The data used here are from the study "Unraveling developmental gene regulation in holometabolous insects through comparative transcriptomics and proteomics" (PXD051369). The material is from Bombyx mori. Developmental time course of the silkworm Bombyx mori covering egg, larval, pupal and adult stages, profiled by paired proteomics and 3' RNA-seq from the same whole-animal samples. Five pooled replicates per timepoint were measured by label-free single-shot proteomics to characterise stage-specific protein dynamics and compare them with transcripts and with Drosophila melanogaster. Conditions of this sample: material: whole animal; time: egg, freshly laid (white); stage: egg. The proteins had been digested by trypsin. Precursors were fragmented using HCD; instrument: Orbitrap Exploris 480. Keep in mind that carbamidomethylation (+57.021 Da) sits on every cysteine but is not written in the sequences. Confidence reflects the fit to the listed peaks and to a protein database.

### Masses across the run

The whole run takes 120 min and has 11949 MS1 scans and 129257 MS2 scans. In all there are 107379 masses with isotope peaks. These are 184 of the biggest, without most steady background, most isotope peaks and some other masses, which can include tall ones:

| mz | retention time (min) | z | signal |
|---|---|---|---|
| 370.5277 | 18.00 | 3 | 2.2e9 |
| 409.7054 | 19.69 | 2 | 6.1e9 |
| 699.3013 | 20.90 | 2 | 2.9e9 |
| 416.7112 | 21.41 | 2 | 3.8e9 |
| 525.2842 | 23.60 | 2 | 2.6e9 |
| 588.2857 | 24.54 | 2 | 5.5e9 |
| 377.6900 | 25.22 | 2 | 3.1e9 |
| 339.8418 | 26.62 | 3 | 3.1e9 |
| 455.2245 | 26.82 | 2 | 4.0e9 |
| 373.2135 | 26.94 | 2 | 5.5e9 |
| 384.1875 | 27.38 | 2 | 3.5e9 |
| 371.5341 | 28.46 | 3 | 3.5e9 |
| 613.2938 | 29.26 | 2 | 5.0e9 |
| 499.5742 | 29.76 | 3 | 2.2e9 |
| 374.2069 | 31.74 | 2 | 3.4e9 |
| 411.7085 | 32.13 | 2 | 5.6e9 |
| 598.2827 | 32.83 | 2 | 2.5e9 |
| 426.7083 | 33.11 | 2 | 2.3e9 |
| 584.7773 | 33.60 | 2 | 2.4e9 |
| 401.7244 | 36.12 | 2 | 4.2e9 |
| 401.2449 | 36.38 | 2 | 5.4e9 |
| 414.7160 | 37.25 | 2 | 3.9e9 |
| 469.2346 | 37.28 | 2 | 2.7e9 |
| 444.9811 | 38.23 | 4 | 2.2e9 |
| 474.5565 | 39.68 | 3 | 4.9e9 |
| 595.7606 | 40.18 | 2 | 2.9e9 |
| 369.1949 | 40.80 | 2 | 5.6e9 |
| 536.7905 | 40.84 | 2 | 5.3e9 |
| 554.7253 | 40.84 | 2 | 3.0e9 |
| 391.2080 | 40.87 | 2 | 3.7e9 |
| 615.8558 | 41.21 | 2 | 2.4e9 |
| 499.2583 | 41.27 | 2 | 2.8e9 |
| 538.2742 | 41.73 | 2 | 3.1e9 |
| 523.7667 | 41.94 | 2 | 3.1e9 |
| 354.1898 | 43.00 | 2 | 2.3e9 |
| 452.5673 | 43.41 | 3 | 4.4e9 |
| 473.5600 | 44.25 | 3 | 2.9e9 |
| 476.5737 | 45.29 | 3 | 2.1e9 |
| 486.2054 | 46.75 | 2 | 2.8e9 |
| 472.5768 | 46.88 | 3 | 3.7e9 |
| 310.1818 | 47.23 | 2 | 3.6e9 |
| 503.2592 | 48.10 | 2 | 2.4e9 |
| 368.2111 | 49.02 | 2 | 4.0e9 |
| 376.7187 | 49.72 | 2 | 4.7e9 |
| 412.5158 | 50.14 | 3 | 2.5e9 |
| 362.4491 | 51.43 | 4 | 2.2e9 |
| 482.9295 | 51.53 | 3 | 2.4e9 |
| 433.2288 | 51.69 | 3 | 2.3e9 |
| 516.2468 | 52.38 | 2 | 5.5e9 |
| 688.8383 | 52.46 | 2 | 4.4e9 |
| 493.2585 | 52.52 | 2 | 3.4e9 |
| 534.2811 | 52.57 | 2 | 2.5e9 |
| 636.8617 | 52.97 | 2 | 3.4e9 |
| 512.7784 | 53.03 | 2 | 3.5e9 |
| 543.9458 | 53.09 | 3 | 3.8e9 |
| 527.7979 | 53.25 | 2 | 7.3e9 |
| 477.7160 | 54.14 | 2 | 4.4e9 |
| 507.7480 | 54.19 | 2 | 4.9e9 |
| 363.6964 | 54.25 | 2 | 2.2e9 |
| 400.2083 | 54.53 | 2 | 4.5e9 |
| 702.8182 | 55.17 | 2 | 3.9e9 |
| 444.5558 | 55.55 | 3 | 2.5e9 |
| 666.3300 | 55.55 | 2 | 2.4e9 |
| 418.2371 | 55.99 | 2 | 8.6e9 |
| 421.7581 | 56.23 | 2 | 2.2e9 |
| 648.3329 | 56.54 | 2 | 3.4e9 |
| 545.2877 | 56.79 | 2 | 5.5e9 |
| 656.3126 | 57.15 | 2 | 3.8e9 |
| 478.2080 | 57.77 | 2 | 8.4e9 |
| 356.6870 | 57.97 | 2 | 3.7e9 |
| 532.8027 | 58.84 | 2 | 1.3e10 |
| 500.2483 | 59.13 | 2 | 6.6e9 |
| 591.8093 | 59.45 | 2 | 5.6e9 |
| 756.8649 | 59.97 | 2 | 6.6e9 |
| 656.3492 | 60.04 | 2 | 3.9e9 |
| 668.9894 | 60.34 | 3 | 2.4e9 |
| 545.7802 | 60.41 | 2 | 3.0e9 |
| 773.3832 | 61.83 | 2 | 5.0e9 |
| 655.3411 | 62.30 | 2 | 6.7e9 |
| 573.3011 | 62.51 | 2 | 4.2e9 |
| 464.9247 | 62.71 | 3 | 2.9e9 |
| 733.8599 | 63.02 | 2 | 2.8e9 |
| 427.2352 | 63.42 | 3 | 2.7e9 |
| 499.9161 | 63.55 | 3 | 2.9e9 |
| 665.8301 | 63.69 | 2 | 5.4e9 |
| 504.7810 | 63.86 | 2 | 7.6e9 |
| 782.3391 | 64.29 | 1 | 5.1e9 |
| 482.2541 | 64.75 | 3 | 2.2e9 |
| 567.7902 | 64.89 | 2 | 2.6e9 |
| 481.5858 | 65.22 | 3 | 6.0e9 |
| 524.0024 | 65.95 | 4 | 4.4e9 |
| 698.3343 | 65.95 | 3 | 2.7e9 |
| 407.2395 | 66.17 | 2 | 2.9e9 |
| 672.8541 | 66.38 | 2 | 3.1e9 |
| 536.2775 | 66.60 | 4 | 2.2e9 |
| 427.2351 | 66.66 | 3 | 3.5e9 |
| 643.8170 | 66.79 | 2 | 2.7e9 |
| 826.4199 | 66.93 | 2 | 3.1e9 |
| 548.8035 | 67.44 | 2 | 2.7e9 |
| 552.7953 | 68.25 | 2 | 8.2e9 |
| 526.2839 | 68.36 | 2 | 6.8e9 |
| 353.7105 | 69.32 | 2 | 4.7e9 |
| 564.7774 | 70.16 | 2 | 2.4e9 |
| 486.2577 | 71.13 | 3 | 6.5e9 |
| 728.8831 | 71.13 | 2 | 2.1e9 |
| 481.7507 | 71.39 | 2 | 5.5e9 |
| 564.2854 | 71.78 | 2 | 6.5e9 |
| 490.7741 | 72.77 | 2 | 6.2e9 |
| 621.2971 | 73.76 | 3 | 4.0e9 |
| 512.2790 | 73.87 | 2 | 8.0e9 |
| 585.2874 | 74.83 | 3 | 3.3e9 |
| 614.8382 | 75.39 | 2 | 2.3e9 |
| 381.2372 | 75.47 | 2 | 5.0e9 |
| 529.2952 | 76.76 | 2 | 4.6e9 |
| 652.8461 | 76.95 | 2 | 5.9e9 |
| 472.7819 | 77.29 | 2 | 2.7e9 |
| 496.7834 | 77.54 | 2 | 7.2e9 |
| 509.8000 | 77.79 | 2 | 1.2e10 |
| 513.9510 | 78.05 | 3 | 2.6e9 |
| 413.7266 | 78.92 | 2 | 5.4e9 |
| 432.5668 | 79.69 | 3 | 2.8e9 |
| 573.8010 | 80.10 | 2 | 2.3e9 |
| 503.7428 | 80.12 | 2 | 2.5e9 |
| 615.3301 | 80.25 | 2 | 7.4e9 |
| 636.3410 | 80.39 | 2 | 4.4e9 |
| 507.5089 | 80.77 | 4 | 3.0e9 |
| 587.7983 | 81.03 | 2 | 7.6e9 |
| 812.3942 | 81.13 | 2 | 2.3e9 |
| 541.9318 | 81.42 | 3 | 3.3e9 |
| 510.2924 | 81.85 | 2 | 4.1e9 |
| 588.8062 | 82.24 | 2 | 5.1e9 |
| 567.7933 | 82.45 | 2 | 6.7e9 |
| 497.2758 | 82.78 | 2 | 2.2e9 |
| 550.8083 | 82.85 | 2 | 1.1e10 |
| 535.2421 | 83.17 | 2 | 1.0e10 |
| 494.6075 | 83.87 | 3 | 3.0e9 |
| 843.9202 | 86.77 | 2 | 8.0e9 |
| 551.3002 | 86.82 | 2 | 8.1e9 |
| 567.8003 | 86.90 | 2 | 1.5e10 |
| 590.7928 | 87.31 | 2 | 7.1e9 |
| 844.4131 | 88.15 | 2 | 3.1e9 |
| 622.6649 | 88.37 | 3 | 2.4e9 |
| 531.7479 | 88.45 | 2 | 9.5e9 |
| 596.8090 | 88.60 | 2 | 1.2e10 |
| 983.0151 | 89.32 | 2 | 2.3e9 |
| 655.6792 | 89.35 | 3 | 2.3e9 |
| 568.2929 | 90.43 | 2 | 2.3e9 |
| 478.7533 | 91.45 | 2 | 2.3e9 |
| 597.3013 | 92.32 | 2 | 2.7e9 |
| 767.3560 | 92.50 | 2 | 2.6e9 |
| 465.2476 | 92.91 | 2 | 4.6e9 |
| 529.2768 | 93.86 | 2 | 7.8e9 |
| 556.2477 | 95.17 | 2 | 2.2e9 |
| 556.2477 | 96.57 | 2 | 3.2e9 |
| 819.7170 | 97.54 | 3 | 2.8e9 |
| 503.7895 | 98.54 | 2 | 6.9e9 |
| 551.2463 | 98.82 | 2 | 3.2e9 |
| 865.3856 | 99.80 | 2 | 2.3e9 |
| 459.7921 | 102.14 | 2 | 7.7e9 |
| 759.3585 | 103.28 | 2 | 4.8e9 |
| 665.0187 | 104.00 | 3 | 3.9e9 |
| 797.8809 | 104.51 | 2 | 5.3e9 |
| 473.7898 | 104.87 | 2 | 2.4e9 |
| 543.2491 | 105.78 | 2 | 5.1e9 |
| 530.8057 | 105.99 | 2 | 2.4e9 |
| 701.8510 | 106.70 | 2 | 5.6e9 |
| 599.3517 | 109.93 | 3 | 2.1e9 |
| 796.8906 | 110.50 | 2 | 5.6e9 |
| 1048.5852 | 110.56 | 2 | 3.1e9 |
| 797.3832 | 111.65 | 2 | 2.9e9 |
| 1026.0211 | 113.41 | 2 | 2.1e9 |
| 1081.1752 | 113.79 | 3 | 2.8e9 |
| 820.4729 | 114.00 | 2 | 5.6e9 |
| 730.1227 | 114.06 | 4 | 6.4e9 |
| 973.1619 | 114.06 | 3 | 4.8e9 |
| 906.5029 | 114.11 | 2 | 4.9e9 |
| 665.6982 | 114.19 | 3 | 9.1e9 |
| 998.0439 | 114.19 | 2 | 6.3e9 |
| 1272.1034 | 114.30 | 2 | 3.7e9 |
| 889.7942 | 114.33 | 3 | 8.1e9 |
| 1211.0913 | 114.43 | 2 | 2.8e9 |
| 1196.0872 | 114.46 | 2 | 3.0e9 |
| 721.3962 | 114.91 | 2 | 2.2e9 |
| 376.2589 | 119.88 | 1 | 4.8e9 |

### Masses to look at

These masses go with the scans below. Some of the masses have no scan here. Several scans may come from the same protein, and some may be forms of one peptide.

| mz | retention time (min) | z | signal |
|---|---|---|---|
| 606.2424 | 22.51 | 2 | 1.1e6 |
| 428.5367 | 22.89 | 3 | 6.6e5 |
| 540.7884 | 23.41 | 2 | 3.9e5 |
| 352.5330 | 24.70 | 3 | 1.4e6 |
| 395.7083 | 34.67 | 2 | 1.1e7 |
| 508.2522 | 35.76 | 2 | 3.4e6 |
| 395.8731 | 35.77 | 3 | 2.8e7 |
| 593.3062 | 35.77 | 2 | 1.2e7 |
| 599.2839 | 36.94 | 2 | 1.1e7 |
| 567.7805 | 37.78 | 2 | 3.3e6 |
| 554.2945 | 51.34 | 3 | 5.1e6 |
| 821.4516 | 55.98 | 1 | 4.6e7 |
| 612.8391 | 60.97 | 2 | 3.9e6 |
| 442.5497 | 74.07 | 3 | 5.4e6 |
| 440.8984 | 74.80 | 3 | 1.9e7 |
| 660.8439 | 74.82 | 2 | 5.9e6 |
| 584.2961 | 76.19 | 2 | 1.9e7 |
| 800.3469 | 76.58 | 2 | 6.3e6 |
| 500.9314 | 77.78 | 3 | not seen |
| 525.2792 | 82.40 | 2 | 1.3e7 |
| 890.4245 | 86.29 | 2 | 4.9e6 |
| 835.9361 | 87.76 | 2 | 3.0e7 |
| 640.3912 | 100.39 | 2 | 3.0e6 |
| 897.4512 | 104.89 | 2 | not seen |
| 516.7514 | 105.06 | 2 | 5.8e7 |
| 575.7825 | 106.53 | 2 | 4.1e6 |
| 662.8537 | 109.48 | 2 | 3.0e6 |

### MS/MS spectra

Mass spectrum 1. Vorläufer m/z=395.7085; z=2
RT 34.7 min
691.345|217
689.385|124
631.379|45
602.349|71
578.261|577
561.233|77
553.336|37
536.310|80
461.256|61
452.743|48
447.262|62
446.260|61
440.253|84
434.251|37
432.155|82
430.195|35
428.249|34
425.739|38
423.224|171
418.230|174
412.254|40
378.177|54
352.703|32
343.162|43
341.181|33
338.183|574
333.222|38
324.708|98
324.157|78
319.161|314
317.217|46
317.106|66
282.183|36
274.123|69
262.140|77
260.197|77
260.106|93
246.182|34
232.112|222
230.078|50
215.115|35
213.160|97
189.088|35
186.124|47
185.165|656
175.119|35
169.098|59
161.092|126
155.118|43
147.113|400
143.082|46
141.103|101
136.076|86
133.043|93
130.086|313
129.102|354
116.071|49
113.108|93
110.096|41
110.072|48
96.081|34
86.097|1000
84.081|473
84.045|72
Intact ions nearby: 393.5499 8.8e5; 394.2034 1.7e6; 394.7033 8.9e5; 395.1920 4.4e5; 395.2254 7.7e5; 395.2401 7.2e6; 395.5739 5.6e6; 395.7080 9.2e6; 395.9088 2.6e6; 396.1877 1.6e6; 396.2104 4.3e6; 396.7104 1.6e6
Peaks accounted for: y1 = 147.113; y2 = 262.140; y3 = 319.161; y4 = 418.230; y5 = 578.261; y6 = 691.345; b2 = 213.160; y1-H2O = 129.102; y1-NH3 = 130.086; y5-NH3 = 561.233; a2 = 185.165; int CV-CO = 232.112; int CV = 260.106; int IC = 274.123; int CVGD = 432.155; imm. K-NH3 = 84.081; imm. L/I = 86.097; imm. C(cam) = 133.043
ID: VICVGDK (98%)
From: ATP synthase subunit gamma (732965, Q1HPX4)

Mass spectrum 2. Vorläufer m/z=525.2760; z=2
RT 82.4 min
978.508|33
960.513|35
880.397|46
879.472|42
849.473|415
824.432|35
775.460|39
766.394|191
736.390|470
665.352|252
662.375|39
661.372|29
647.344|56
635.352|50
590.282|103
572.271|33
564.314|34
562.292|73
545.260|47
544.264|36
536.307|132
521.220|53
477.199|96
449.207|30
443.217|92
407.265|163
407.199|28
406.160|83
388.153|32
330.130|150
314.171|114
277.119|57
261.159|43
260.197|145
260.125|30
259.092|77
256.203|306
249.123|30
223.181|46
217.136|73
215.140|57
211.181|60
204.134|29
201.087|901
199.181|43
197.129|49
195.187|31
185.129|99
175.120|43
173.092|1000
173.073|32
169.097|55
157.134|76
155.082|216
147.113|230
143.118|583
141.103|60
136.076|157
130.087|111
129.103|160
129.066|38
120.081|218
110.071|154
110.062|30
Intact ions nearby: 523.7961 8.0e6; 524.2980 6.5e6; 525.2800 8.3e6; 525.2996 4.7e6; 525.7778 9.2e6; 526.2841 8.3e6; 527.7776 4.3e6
Peaks accounted for: y1 = 147.113; y2 = 260.197; y3 = 407.265; y4 = 536.307; y5 = 665.352; y6 = 736.390; y7 = 849.473; y8 = 978.508; b2 = 201.087; b3 = 314.171; y1-H2O = 129.103; y1-NH3 = 130.087; y5-H2O = 647.344; y8-H2O = 960.513; a2 = 173.092; int LA-CO = 157.134; int LA = 185.129; int EF-CO = 249.123; int EE = 259.092; int FL = 261.159; int EF = 277.119; int AEE = 330.130; int EEF-H2O = 388.153; int EEF = 406.160; int ELAE = 443.217; int AEEF = 477.199; imm. F = 120.081
ID: AELAEEFLK (90%)
From: Ubiquitin-conjugating enzyme E2-18 kDa (692788, Q2Q469)

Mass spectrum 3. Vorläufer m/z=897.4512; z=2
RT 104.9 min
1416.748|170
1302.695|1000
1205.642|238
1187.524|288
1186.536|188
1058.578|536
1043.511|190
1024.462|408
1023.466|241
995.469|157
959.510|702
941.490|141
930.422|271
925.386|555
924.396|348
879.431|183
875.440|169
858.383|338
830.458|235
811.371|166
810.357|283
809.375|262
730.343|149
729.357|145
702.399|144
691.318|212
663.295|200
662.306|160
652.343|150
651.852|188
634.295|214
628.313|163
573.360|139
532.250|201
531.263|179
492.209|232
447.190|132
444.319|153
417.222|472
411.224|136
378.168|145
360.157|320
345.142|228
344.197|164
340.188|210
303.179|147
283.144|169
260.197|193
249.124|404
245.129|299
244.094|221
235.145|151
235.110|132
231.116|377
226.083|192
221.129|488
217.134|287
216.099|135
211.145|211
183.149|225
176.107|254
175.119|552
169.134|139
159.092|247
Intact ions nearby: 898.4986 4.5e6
Peaks accounted for: y2 = 260.197; y4 = 444.319; y5 = 573.360; y6 = 702.399; y7 = 830.458; y8 = 959.510; y9 = 1058.578; y10 = 1205.642; y11 = 1302.695; y11 2+ = 651.852; y12 = 1416.748; b2 = 249.124; b3 = 378.168; b4 = 492.209; y8-H2O = 941.490; b2-H2O = 231.116; b3-H2O = 360.157; a2 = 221.129; int PFV = 344.197; int TEN = 345.142; int PFVEQE = 730.343
ID: FTENPFVEQEEALLK (99%)
From: Unconventional prefoldin RPB5 interactor (A0A8R2AQG2)

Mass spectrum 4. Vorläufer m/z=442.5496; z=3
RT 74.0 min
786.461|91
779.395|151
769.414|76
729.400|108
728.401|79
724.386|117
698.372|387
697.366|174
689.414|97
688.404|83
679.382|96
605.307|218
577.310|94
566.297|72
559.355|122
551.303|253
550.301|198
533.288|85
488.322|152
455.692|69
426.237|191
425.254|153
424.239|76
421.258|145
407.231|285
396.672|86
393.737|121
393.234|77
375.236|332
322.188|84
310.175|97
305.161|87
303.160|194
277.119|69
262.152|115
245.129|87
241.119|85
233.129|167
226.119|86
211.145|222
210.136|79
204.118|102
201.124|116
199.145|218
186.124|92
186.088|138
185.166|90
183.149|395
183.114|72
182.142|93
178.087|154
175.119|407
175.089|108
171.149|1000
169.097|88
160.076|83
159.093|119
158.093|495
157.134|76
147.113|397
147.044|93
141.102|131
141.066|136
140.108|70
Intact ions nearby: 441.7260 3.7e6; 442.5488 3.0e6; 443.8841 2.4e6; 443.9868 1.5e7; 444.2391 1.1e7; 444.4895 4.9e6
Peaks accounted for: y1 = 175.119; y2 = 322.188; y5 2+ = 303.160; b5 = 605.307; y1-NH3 = 158.093; y2-NH3 = 305.161
ID: FLLACDADPFR selected as M+1 (35%); something unlisted (65%)
From: K Homology domain-containing protein (A0A8R2QXC4), if the peptide is right

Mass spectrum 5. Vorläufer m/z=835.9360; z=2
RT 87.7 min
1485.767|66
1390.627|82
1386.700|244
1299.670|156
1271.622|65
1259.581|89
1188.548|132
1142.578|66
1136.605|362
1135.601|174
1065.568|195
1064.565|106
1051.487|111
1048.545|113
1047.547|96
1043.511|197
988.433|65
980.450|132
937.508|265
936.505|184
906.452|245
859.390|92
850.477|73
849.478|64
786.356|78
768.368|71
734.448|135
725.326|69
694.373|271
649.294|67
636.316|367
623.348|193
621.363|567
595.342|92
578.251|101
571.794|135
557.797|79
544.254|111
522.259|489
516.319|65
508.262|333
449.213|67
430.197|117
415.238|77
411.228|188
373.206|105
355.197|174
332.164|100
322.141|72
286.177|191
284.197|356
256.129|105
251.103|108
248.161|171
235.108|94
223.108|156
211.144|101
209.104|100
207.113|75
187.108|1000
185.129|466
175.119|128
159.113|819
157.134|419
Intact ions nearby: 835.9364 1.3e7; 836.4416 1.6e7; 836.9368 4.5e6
Peaks accounted for: y2 = 248.161; y3 = 411.228; y5 = 621.363; y6 = 734.448; y7 = 849.478; y8 = 936.505; y9 = 1064.565; y10 = 1135.601; b2 = 187.108; b3 = 286.177; b4 = 373.206; y9-NH3 = 1047.547; b4-H2O = 355.197; a2 = 159.113; int SYA = 322.141; y9-NH3 iso1 = 1048.545
ID: SVVSYAQSDLPLYTK (99%)
From: ATP synthase subunit gamma (732965, Q1HPX4)

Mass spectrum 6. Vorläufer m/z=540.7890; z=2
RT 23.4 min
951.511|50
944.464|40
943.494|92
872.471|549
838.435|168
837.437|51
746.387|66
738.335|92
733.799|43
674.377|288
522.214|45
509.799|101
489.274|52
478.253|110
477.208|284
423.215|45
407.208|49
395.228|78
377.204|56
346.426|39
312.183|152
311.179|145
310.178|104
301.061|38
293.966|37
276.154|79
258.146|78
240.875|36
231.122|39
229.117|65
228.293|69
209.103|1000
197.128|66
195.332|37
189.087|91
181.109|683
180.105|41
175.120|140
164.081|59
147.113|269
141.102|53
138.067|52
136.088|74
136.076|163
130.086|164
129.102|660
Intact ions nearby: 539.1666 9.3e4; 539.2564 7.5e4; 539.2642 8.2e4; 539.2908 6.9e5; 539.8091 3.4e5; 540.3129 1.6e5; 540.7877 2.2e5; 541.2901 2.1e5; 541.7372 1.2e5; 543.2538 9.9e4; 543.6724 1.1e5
Peaks accounted for: y1 = 147.113; y2 = 276.154; y3 = 377.204; y4 = 478.253; y6 = 674.377; y8 = 872.471; y9 = 943.494; b2 = 209.103; b4 = 407.208; y1-H2O = 129.102; y1-NH3 = 130.086; y2-H2O = 258.146; a2 = 181.109; int PV = 197.128; int PTPV = 395.228
ID: HAPTPVTTEK (99%)
From: K Homology domain-containing protein (A0A8R2QXC4)

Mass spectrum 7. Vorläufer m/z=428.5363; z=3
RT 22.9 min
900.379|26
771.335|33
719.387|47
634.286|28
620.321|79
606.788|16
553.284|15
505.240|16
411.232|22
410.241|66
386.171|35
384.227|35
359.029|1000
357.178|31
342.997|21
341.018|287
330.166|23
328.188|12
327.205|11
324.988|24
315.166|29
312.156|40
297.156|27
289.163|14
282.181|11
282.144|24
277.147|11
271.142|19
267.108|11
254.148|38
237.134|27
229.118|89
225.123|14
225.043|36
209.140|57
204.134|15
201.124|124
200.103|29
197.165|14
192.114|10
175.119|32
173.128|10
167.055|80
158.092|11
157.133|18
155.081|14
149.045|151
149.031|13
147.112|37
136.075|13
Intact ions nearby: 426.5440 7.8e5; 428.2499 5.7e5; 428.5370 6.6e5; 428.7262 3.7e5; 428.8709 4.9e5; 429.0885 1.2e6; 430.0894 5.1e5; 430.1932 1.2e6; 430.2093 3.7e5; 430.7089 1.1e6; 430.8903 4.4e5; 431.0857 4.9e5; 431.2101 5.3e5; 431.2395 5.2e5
Peaks accounted for: y1 = 175.119; y3 = 289.163; y5 = 505.240; y6 = 634.286; y7 = 771.335; y7 2+ = 386.171; y8 = 900.379; y12 2+ = 606.788; b3 = 200.103; b4 = 271.142; b5 = 384.227; y1-NH3 = 158.092
ID: AGAALEHESEGGR (90%)
From: K Homology domain-containing protein (A0A8R2QXC4)

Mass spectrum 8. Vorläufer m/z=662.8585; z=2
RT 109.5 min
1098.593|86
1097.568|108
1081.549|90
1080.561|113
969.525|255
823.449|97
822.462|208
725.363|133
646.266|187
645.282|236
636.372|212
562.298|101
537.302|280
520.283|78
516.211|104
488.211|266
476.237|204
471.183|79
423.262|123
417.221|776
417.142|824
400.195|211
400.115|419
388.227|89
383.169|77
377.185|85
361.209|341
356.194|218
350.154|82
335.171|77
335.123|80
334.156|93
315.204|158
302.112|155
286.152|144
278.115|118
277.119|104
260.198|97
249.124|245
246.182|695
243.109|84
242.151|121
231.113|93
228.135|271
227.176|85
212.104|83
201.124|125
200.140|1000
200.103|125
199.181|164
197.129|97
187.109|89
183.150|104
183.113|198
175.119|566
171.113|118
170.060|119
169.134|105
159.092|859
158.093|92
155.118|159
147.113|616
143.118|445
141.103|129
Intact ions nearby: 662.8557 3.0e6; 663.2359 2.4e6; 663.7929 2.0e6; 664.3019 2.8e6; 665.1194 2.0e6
Peaks accounted for: y1 = 147.113; y2 = 260.198; y3 = 423.262; y4 = 537.302; y5 = 636.372; y6 = 822.462; y7 = 969.525; y8 = 1097.568; b2 = 228.135; b3 = 356.194; y4-NH3 = 520.283; y8-NH3 = 1080.561; a2 = 200.140; int VNY = 377.185; imm. W = 159.092
ID: NLQFWVNYLK (99%)
From: Unconventional prefoldin RPB5 interactor (A0A8R2AQG2)

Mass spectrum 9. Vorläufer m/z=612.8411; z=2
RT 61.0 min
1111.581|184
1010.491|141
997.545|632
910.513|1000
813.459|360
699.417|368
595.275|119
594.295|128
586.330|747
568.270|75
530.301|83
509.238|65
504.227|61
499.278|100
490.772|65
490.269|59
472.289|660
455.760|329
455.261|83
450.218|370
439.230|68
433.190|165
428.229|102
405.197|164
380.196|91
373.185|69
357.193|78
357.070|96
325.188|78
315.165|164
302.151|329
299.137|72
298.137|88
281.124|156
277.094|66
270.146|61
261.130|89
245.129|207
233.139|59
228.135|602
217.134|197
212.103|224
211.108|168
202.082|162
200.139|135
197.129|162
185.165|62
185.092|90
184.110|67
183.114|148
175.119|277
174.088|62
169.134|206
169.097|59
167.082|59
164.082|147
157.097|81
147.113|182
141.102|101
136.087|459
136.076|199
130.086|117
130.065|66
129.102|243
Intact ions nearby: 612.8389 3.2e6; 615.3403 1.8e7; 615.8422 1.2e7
Peaks accounted for: y1 = 175.119; y4 = 472.289; y5 = 586.330; y6 = 699.417; y7 = 813.459; y8 = 910.513; y8 2+ = 455.760; y9 = 997.545; y9 2+ = 499.278; y10 = 1111.581; b2 = 228.135; b3 = 315.165; y4-NH3 = 455.261; y9-H2O 2+ = 490.269; b2-NH3 = 211.108; b3-NH3 = 298.137; b5-NH3 = 509.238; a2 = 200.139; int SP-CO = 157.097; int SP-H2O = 167.082; int NS-CO = 174.088; int PN-CO = 184.110; int SP = 185.092; int NS = 202.082; int PN = 212.103; int NSP-H2O = 281.124; int NSP = 299.137; int PNI = 325.188; int PNIN = 439.230; y9-H2O 2+ iso1 = 490.772
ID: INSPNINPSLR (99%)
From: BRCA1-associated ATM activator 1 (A0A8R2R5Q8)

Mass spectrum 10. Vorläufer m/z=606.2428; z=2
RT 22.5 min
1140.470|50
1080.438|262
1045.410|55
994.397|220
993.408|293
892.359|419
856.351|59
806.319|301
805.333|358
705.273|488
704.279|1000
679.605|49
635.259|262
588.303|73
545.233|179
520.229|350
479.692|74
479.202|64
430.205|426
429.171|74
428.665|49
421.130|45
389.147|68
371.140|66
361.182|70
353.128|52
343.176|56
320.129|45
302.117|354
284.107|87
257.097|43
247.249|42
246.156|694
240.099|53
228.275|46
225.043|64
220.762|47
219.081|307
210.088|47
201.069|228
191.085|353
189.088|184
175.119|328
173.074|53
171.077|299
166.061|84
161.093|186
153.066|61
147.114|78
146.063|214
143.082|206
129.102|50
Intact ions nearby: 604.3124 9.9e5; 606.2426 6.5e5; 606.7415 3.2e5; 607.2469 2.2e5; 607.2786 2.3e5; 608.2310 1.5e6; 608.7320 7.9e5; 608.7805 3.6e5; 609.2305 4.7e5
Peaks accounted for: nothing assigned
ID: no confident match

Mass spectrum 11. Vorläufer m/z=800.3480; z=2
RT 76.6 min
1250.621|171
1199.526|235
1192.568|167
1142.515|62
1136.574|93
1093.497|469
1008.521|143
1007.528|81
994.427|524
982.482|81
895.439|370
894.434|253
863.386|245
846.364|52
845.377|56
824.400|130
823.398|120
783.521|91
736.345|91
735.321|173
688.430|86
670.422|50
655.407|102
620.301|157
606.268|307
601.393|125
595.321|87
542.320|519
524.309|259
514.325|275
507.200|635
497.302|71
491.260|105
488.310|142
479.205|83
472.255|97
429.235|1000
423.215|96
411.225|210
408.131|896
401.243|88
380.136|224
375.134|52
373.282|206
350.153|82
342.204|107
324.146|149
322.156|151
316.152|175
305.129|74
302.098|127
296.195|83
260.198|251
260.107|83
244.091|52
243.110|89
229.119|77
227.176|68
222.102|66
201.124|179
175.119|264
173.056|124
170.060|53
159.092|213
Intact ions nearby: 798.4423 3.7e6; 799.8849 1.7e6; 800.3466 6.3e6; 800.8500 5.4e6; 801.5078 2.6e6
Peaks accounted for: y1 = 175.119; y5 = 595.321; y8 = 982.482; y9 = 1142.515; y10 = 1199.526; b2 = 173.056; b3 = 302.098; y4-NH3 = 491.260
ID: GDEVGCNCLSGYLR (90%)
From: EGF-like domain-containing protein (A0A8R2QUI5)

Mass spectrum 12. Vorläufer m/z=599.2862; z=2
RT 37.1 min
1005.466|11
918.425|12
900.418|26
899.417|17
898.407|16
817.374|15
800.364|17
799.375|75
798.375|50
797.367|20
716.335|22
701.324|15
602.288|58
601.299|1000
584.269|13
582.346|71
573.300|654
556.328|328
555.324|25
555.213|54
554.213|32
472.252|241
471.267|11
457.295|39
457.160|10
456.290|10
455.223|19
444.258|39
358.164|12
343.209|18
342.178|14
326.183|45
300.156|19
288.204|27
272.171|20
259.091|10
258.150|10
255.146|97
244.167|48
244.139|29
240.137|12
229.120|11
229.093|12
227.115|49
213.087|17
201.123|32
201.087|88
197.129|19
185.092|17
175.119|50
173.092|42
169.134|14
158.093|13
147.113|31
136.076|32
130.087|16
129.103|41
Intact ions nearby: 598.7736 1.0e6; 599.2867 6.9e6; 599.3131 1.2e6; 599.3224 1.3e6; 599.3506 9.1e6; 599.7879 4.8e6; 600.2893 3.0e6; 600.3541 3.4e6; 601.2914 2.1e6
Peaks accounted for: y1 = 147.113; y2 = 244.167; y7 = 797.367; y8 = 898.407; b2 = 201.087; b3 = 300.156; y1-H2O = 129.103; y1-NH3 = 130.087; a2 = 173.092; y8 iso1 = 899.417
ID: AEVTPPEDDPK (90%)
From: ATP synthase subunit gamma (732965, Q1HPX4)

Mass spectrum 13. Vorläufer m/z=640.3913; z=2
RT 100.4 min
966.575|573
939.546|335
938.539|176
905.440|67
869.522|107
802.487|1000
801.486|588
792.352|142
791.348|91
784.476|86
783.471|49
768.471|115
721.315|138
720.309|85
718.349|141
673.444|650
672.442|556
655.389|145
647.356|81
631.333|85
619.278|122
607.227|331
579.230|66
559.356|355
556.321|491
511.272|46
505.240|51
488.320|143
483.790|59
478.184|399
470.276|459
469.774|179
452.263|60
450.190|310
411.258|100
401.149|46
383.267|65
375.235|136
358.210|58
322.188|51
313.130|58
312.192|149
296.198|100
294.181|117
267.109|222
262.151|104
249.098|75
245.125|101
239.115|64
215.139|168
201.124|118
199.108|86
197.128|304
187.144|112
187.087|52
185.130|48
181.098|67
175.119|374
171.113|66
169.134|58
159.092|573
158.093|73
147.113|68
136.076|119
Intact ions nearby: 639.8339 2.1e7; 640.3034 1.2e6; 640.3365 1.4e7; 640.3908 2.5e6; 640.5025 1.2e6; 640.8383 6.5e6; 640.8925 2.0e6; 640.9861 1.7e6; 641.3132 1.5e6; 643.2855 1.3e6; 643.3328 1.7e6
Peaks accounted for: y1 = 175.119; y5 = 556.321; y6 = 655.389; y7 = 768.471; y8 = 869.522; y9 = 966.575; y9 2+ = 483.790; b2 = 215.139; b4 = 411.258; y1-NH3 = 158.093; b2-H2O = 197.128; b3-H2O = 296.198; a2 = 187.144; a4 = 383.267; int PTL-H2O = 294.181; int PTL = 312.192
ID: LTVPTLVPIGNR (99%)
From: Unconventional prefoldin RPB5 interactor (A0A8R2AQG2)

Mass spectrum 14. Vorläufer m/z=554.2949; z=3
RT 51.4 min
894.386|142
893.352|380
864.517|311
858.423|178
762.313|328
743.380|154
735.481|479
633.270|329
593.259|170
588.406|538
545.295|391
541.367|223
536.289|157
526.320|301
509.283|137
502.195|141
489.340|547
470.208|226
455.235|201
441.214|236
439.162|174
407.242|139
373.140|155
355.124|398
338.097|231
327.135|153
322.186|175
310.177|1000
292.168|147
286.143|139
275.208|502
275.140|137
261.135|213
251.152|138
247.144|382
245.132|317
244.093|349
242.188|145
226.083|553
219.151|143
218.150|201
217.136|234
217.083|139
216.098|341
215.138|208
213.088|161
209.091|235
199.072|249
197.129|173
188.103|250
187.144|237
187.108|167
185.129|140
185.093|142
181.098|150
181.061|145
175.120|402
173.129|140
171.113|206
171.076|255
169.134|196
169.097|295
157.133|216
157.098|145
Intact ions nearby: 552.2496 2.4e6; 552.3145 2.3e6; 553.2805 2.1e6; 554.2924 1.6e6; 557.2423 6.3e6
Peaks accounted for: nothing assigned
ID: unassigned

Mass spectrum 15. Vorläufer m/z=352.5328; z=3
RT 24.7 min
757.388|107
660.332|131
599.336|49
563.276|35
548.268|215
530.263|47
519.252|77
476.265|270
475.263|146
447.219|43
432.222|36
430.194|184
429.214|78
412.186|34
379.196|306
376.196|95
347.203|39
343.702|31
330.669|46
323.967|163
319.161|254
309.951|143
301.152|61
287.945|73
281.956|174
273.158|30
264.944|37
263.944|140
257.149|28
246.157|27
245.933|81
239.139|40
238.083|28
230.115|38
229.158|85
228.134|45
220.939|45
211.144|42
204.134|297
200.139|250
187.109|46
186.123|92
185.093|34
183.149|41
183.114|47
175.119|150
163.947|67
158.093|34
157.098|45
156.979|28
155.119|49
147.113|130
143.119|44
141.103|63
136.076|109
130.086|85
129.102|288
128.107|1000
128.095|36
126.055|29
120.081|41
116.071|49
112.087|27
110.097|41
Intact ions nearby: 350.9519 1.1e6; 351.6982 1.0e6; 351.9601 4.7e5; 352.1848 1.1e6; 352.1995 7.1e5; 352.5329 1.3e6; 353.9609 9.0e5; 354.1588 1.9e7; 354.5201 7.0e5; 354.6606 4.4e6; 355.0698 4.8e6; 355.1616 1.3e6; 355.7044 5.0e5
Peaks accounted for: y1 = 175.119; y3 = 347.203; y5 = 563.276; y6 = 660.332; y6 2+ = 330.669; y7 = 757.388; y7 2+ = 379.196; y1-NH3 = 158.093; y4-NH3 2+ = 230.115; b3-H2O 2+ = 141.103; a2 = 143.119; imm. R-NH3 = 112.087
ID: LGKPPSEATR (80%); something unlisted (20%)
From: BRCA1-associated ATM activator 1 (A0A8R2R5Q8), if the peptide is right

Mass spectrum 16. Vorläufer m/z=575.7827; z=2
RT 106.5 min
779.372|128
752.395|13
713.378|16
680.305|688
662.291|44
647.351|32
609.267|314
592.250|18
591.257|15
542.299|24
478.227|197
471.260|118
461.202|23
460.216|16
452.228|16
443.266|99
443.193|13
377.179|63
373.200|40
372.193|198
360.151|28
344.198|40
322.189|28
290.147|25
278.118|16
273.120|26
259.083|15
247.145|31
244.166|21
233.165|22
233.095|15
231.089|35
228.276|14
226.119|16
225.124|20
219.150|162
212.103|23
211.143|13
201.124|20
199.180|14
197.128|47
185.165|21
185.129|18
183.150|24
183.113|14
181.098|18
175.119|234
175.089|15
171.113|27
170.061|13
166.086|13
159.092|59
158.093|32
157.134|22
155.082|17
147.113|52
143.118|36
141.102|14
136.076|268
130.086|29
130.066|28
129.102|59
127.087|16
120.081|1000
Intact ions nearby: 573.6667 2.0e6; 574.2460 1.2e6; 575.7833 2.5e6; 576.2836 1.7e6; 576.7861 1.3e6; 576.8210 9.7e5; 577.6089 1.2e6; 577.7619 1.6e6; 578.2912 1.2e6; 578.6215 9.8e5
Peaks accounted for: y1 = 175.119; y2 = 290.147; y3 = 377.179; y4 = 478.227; y5 = 609.267; y6 = 680.305; y7 = 779.372; b2 = 225.124; b3 = 372.193; b4 = 471.260; b5 = 542.299; y1-NH3 = 158.093; y2-NH3 = 273.120; y3-NH3 = 360.151; y4-H2O = 460.216; y4-NH3 = 461.202; y5-H2O = 591.257; y6-H2O = 662.291; a2 = 197.128; a3 = 344.198; a4 = 443.266; int VA-CO = 143.118; int VA = 171.113; int FV-CO = 219.150; int MT = 233.095; int FV = 247.145; imm. F = 120.081
ID: [-17.0265]-QLFVAMTSDR (99%)
From: ATP synthase subunit gamma (732965, Q1HPX4)

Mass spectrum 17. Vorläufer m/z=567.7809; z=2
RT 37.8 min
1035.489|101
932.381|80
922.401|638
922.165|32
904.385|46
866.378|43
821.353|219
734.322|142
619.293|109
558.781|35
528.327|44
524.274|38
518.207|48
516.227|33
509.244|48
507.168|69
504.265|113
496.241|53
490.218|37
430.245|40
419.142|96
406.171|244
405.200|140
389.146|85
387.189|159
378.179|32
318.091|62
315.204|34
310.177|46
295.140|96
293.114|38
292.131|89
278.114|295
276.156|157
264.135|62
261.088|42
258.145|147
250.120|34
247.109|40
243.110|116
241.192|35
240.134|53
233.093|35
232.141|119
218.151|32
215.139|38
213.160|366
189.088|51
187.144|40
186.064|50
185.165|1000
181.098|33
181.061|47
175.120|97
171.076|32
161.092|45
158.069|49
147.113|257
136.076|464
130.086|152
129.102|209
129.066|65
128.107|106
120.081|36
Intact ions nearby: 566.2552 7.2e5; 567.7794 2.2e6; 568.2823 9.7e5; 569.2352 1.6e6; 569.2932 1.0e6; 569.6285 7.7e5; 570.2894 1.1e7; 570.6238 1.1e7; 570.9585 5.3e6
Peaks accounted for: y1 = 147.113; y2 = 276.156; y3 = 405.200; y4 = 504.265; y5 = 619.293; y6 = 734.322; y7 = 821.353; y8 = 922.401; y9 = 1035.489; b2 = 213.160; y1-H2O = 129.102; y1-NH3 = 130.086; y2-H2O = 258.145; y3-H2O = 387.189; y8-H2O = 904.385; y9-H2O 2+ = 509.244; a2 = 185.165; int TS-CO = 161.092; int TS-H2O = 171.076; int LT-CO = 187.144; int TS = 189.088; int LT = 215.139; int SDD = 318.091; int TSDD = 419.142
ID: VLTSDDVEEK (99%)
From: BRCA1-associated ATM activator 1 (A0A8R2R5Q8)

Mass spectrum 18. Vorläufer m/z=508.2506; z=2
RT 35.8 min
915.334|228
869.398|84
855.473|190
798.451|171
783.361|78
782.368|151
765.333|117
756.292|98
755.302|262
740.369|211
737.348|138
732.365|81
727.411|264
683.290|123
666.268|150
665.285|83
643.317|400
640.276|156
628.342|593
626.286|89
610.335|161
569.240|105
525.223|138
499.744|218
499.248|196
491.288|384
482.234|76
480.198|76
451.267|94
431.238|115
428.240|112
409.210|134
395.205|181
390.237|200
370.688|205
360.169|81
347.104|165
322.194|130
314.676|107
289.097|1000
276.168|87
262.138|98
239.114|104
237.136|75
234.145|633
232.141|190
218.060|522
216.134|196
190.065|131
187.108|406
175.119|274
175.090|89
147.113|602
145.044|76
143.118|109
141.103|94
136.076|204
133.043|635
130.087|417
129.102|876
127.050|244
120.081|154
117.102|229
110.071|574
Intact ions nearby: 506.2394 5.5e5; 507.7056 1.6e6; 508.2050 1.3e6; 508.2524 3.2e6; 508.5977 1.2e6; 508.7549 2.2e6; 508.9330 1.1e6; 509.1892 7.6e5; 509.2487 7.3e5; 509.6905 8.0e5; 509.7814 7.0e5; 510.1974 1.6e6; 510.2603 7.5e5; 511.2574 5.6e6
Peaks accounted for: y1 = 147.113; y2 = 234.145; y4 = 390.237; y5 = 491.288; y6 = 628.342; y6 2+ = 314.676; y7 = 727.411; y8 = 798.451; y9 = 855.473; y9 2+ = 428.240; b2 = 218.060; b3 = 289.097; b5 = 525.223; b7 = 683.290; b8 = 782.368; b9 = 869.398; y1-H2O = 129.102; y1-NH3 = 130.087; y2-H2O = 216.134; y5-H2O 2+ = 237.136; y6-H2O = 610.335; b7-H2O = 665.285; a1 = 133.043; a2 = 190.065; prec-H2O 2+ = 499.248; prec-NH3 2+ = 499.744; int VS = 187.108; int HT = 239.114; int VHTG = 395.205; imm. H = 110.071
ID: CGAVHTGVSK (90%)
From: ATP synthase subunit gamma (732965, Q1HPX4)

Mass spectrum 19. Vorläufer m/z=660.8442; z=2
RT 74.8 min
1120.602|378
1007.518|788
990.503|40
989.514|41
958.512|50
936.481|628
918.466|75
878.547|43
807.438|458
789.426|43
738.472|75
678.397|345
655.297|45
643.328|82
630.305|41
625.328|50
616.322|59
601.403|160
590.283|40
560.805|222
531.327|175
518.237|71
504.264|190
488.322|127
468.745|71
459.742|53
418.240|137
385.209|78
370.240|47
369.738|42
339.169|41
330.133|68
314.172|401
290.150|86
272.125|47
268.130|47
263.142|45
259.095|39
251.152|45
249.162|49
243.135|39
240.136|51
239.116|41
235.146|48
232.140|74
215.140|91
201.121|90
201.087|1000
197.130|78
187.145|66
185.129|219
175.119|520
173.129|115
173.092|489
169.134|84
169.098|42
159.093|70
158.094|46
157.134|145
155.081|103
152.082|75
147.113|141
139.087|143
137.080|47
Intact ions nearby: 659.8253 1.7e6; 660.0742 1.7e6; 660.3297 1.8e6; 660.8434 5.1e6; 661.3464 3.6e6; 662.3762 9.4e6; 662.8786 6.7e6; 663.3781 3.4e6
Compared with scan 2, the neutral mass is about 271.14 Da heavier. Shared peaks include that scan's b2 and b3. Moved by the same mass: that scan's y1 to 418.240 (y3 here), y2 to 531.327 (y4 here), y3 to 678.397 (y5 here), y4 to 807.438 (y6 here), y5 to 936.481 (y7 here).
Peaks accounted for: y1 = 175.119; y2 = 290.150; y3 = 418.240; y4 = 531.327; y5 = 678.397; y6 = 807.438; y7 = 936.481; y7 2+ = 468.745; y8 = 1007.518; y8 2+ = 504.264; y9 = 1120.602; y9 2+ = 560.805; y10 2+ = 625.328; b2 = 201.087; b3 = 314.172; b4 = 385.209; y1-NH3 = 158.094; y6-H2O = 789.426; y7-H2O = 918.466; y7-H2O 2+ = 459.742; y8-H2O = 989.514; y10-H2O 2+ = 616.322; a2 = 173.092; int LA-CO = 157.134; int LA = 185.129; int EL-CO = 215.140; int EL = 243.135; int EE = 259.095; int AEE = 330.133
ID: AELAEEFLKDR (99%)
From: Ubiquitin-conjugating enzyme E2-18 kDa (692788, Q2Q469)

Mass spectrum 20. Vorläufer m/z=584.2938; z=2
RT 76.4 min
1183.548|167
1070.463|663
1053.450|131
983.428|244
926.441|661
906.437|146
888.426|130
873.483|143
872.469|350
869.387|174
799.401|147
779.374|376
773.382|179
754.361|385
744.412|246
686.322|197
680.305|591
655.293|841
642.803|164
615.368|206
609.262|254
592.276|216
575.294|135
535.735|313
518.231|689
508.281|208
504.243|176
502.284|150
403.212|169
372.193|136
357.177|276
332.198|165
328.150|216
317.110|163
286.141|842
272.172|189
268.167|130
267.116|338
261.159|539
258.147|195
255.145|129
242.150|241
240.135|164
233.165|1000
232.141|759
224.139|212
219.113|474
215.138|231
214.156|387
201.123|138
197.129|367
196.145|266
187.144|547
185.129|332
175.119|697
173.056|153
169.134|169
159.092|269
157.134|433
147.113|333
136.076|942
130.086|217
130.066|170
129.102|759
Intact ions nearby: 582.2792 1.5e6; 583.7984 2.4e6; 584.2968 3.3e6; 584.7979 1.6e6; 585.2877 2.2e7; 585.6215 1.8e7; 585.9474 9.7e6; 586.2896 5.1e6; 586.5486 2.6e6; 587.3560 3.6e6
Against scan 16, the neutral mass is about 17.02 Da heavier. Shared peaks include that scan's y1, y5, y6 and y7. Shifted by that mass: that scan's b2 to 242.150.
Peaks accounted for: y1 = 175.119; y5 = 609.262; y6 = 680.305; y7 = 779.374; y8 = 926.441; b2 = 242.150; b2-H2O = 224.139; b3-NH3 = 372.193; a2 = 214.156; prec-H2O 2+ = 575.294
ID: QLFVAMTSDR (99%)
From: ATP synthase subunit gamma (732965, Q1HPX4)
Likely also present: DGLALTLSNDVHGNDGR, 3+, precursor 585.29. Ions: b2 = 173.056; y2 = 232.141; b3 = 286.141; b4 = 357.177; y5 = 518.231; y6 = 655.293; y7 = 754.361; y8 = 869.387; y9 = 983.428; y10 = 1070.463; y11 = 1183.548

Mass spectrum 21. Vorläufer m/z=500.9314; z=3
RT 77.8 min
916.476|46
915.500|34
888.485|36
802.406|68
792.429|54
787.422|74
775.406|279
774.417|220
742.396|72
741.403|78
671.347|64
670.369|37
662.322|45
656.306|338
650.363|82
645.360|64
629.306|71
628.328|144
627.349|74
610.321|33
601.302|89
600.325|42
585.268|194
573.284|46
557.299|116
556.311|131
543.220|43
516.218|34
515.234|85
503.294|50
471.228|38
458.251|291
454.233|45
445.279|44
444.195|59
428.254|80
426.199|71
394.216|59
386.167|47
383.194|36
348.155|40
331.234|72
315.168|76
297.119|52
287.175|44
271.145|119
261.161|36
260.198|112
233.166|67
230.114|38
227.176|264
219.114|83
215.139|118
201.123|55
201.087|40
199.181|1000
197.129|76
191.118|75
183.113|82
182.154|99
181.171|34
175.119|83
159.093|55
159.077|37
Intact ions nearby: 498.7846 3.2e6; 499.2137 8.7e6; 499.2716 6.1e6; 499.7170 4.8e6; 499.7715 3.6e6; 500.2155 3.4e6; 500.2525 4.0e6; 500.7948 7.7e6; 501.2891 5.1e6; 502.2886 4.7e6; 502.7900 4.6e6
Peaks accounted for: y1 = 175.119; y4 = 503.294; y5 = 650.363; y6 = 787.422; y6 2+ = 394.216; y10 2+ = 573.284; a2 = 215.139
ID: EILSAAEHFSQIR (90%)
From: RING-type domain-containing protein (A0A8R2AK71)

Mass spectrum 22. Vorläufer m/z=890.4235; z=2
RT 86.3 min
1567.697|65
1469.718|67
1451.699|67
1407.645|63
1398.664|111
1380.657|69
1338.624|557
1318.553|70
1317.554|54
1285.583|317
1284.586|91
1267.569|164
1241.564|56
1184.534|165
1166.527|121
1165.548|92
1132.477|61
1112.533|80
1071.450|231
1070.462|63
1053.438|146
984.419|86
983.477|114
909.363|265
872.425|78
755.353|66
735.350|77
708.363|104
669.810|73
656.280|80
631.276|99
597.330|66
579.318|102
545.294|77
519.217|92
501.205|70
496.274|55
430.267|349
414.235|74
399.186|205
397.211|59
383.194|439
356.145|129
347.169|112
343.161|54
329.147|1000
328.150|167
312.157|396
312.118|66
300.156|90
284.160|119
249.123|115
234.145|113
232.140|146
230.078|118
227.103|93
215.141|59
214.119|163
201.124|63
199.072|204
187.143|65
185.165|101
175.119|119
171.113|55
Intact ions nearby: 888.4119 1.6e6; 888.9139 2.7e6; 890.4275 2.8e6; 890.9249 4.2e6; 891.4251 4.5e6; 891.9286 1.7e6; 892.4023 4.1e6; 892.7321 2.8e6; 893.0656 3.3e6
Peaks accounted for: y2 = 234.145; y4 = 430.267; y5 = 545.294; y6 = 708.363; y8 = 983.477; y9 = 1112.533; y10 = 1241.564; y11 = 1338.624; y11 2+ = 669.810; y12 = 1451.699; b2 = 214.119; b3 = 329.147; b3-NH3 = 312.118; int PVS = 284.160; int DPV = 312.157; int NDL = 343.161; int PEE = 356.145; int DPVS = 399.186; int PEEFQ = 631.276
ID: VNDLPEEFQYDPVSK (99%)
From: Protein transport protein Sec24A (A0A8R2R1M4)

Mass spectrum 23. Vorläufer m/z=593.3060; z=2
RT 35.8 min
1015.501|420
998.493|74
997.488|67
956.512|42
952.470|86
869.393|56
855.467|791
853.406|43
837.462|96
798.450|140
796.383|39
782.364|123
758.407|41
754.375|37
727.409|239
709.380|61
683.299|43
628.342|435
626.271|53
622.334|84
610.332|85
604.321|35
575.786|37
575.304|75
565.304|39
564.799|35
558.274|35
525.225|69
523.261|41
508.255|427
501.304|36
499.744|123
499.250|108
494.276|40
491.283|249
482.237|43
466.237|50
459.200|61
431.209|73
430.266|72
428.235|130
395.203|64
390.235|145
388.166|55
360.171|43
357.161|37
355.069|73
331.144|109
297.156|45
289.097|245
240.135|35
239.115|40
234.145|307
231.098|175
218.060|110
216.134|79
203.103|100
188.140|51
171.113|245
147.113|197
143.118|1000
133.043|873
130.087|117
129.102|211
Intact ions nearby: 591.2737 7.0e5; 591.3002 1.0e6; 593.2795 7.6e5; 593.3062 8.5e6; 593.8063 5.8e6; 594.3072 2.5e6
Against scan 18, this peptide measures about 170.11 Da heavier. The two peak together, so the shorter may have broken off the longer in the ion source. The peaks in common include that scan's y2, y4, y5, y6, y7, y8, y9 and y9 2+. Moved by the same mass: that scan's b2 to 388.166 (b4 here), b3 to 459.200 (b5 here), b7 to 853.406 (b9 here), b8 to 952.470 (b10 here).
Peaks accounted for: y1 = 147.113; y2 = 234.145; y4 = 390.235; y5 = 491.283; y6 = 628.342; y7 = 727.409; y8 = 798.450; y9 = 855.467; y9 2+ = 428.235; y10 = 1015.501; y10 2+ = 508.255; y11 2+ = 564.799; b2 = 171.113; b3 = 331.144; b4 = 388.166; b5 = 459.200; b6 = 558.274; b8 = 796.383; b9 = 853.406; b10 = 952.470; y1-H2O = 129.102; y1-NH3 = 130.087; y2-H2O = 216.134; y6-H2O = 610.332; y9-H2O = 837.462; y10-H2O = 997.488; y10-H2O 2+ = 499.250; y10-NH3 2+ = 499.744; a2 = 143.118; a4 = 360.171; a5 = 431.209; int CG = 218.060; int HT = 239.115; int CGA = 289.097; int VHTG = 395.203; imm. C(cam) = 133.043; y11 2+ iso1 = 565.304; y10-H2O iso1 = 998.493
ID: GLCGAVHTGVSK (99%)
From: ATP synthase subunit gamma (732965, Q1HPX4)
Likely also present: TETPEQAPSVK, 2+, precursor 593.80. Ions: b2 = 231.098; y4 = 430.266; y5 = 501.304; y7 = 758.407; y9 = 956.512

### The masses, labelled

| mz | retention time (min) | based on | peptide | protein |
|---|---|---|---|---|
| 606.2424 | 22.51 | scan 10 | unlabelled | - |
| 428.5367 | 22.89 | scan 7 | AGAALEHESEGGR | K Homology domain-containing protein (A0A8R2QXC4) |
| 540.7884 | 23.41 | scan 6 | HAPTPVTTEK | K Homology domain-containing protein (A0A8R2QXC4) |
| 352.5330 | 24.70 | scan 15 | LGKPPSEATR (uncertain) | BRCA1-associated ATM activator 1 (A0A8R2R5Q8), if the peptide is right |
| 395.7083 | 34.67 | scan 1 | VICVGDK | ATP synthase subunit gamma (Q1HPX4) |
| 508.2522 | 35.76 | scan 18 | CGAVHTGVSK | ATP synthase subunit gamma (Q1HPX4) |
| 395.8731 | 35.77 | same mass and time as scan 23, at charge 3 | GLCGAVHTGVSK | ATP synthase subunit gamma (Q1HPX4) |
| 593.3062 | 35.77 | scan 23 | GLCGAVHTGVSK | ATP synthase subunit gamma (Q1HPX4) |
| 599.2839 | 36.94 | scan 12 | AEVTPPEDDPK | ATP synthase subunit gamma (Q1HPX4) |
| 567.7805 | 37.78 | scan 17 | VLTSDDVEEK | BRCA1-associated ATM activator 1 (A0A8R2R5Q8) |
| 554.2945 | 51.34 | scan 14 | unlabelled | - |
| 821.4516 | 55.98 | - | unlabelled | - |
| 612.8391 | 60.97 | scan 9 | INSPNINPSLR | BRCA1-associated ATM activator 1 (A0A8R2R5Q8) |
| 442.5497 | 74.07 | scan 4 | FLLACDADPFR selected as M+1 (only a guess) | K Homology domain-containing protein (A0A8R2QXC4), if the peptide is right |
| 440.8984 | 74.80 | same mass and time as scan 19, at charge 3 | AELAEEFLKDR | Ubiquitin-conjugating enzyme E2-18 kDa (Q2Q469) |
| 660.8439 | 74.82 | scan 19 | AELAEEFLKDR | Ubiquitin-conjugating enzyme E2-18 kDa (Q2Q469) |
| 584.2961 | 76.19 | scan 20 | QLFVAMTSDR | ATP synthase subunit gamma (Q1HPX4) |
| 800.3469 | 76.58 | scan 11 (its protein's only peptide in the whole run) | GDEVGCNCLSGYLR | EGF-like domain-containing protein (A0A8R2QUI5) (rests on one peptide) |
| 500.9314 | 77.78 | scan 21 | EILSAAEHFSQIR | RING-type domain-containing protein (A0A8R2AK71) |
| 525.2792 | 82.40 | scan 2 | AELAEEFLK | Ubiquitin-conjugating enzyme E2-18 kDa (Q2Q469) |
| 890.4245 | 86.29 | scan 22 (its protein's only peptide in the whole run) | VNDLPEEFQYDPVSK | Protein transport protein Sec24A (A0A8R2R1M4) (rests on one peptide) |
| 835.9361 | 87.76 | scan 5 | SVVSYAQSDLPLYTK | ATP synthase subunit gamma (Q1HPX4) |
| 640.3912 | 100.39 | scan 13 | LTVPTLVPIGNR | Unconventional prefoldin RPB5 interactor (A0A8R2AQG2) |
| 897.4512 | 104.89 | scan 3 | FTENPFVEQEEALLK | Unconventional prefoldin RPB5 interactor (A0A8R2AQG2) |
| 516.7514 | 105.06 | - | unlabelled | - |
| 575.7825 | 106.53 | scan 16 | [-17.0265]-QLFVAMTSDR | ATP synthase subunit gamma (Q1HPX4) |
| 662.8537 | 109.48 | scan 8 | NLQFWVNYLK | Unconventional prefoldin RPB5 interactor (A0A8R2AQG2) |

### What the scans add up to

- Scans 1, 5, 12, 16, 18, 20 and 23: 6 peptides of ATP synthase subunit gamma (732965, Q1HPX4). These scans cover residues 80-112, 128-134 and 190-204 of its 296 residues.
- Scans 2 and 19: 2 peptides of Ubiquitin-conjugating enzyme E2-18 kDa (692788, Q2Q469). These scans cover residues 123-133 of its 154 residues.
- Scans 3, 8 and 13: 3 peptides of Unconventional prefoldin RPB5 interactor (A0A8R2AQG2). These scans cover residues 18-27, 41-52 and 196-210 of its 479 residues.
- Scans 6 and 7: 2 peptides of K Homology domain-containing protein (A0A8R2QXC4). These scans cover residues 583-595 and 2028-2037 of its 2524 residues. Scan 4 may belong here too.
- Scans 9 and 17: 2 peptides of BRCA1-associated ATM activator 1 (A0A8R2R5Q8). These scans cover residues 108-118 and 204-213 of its 947 residues. Scan 15 may belong here too.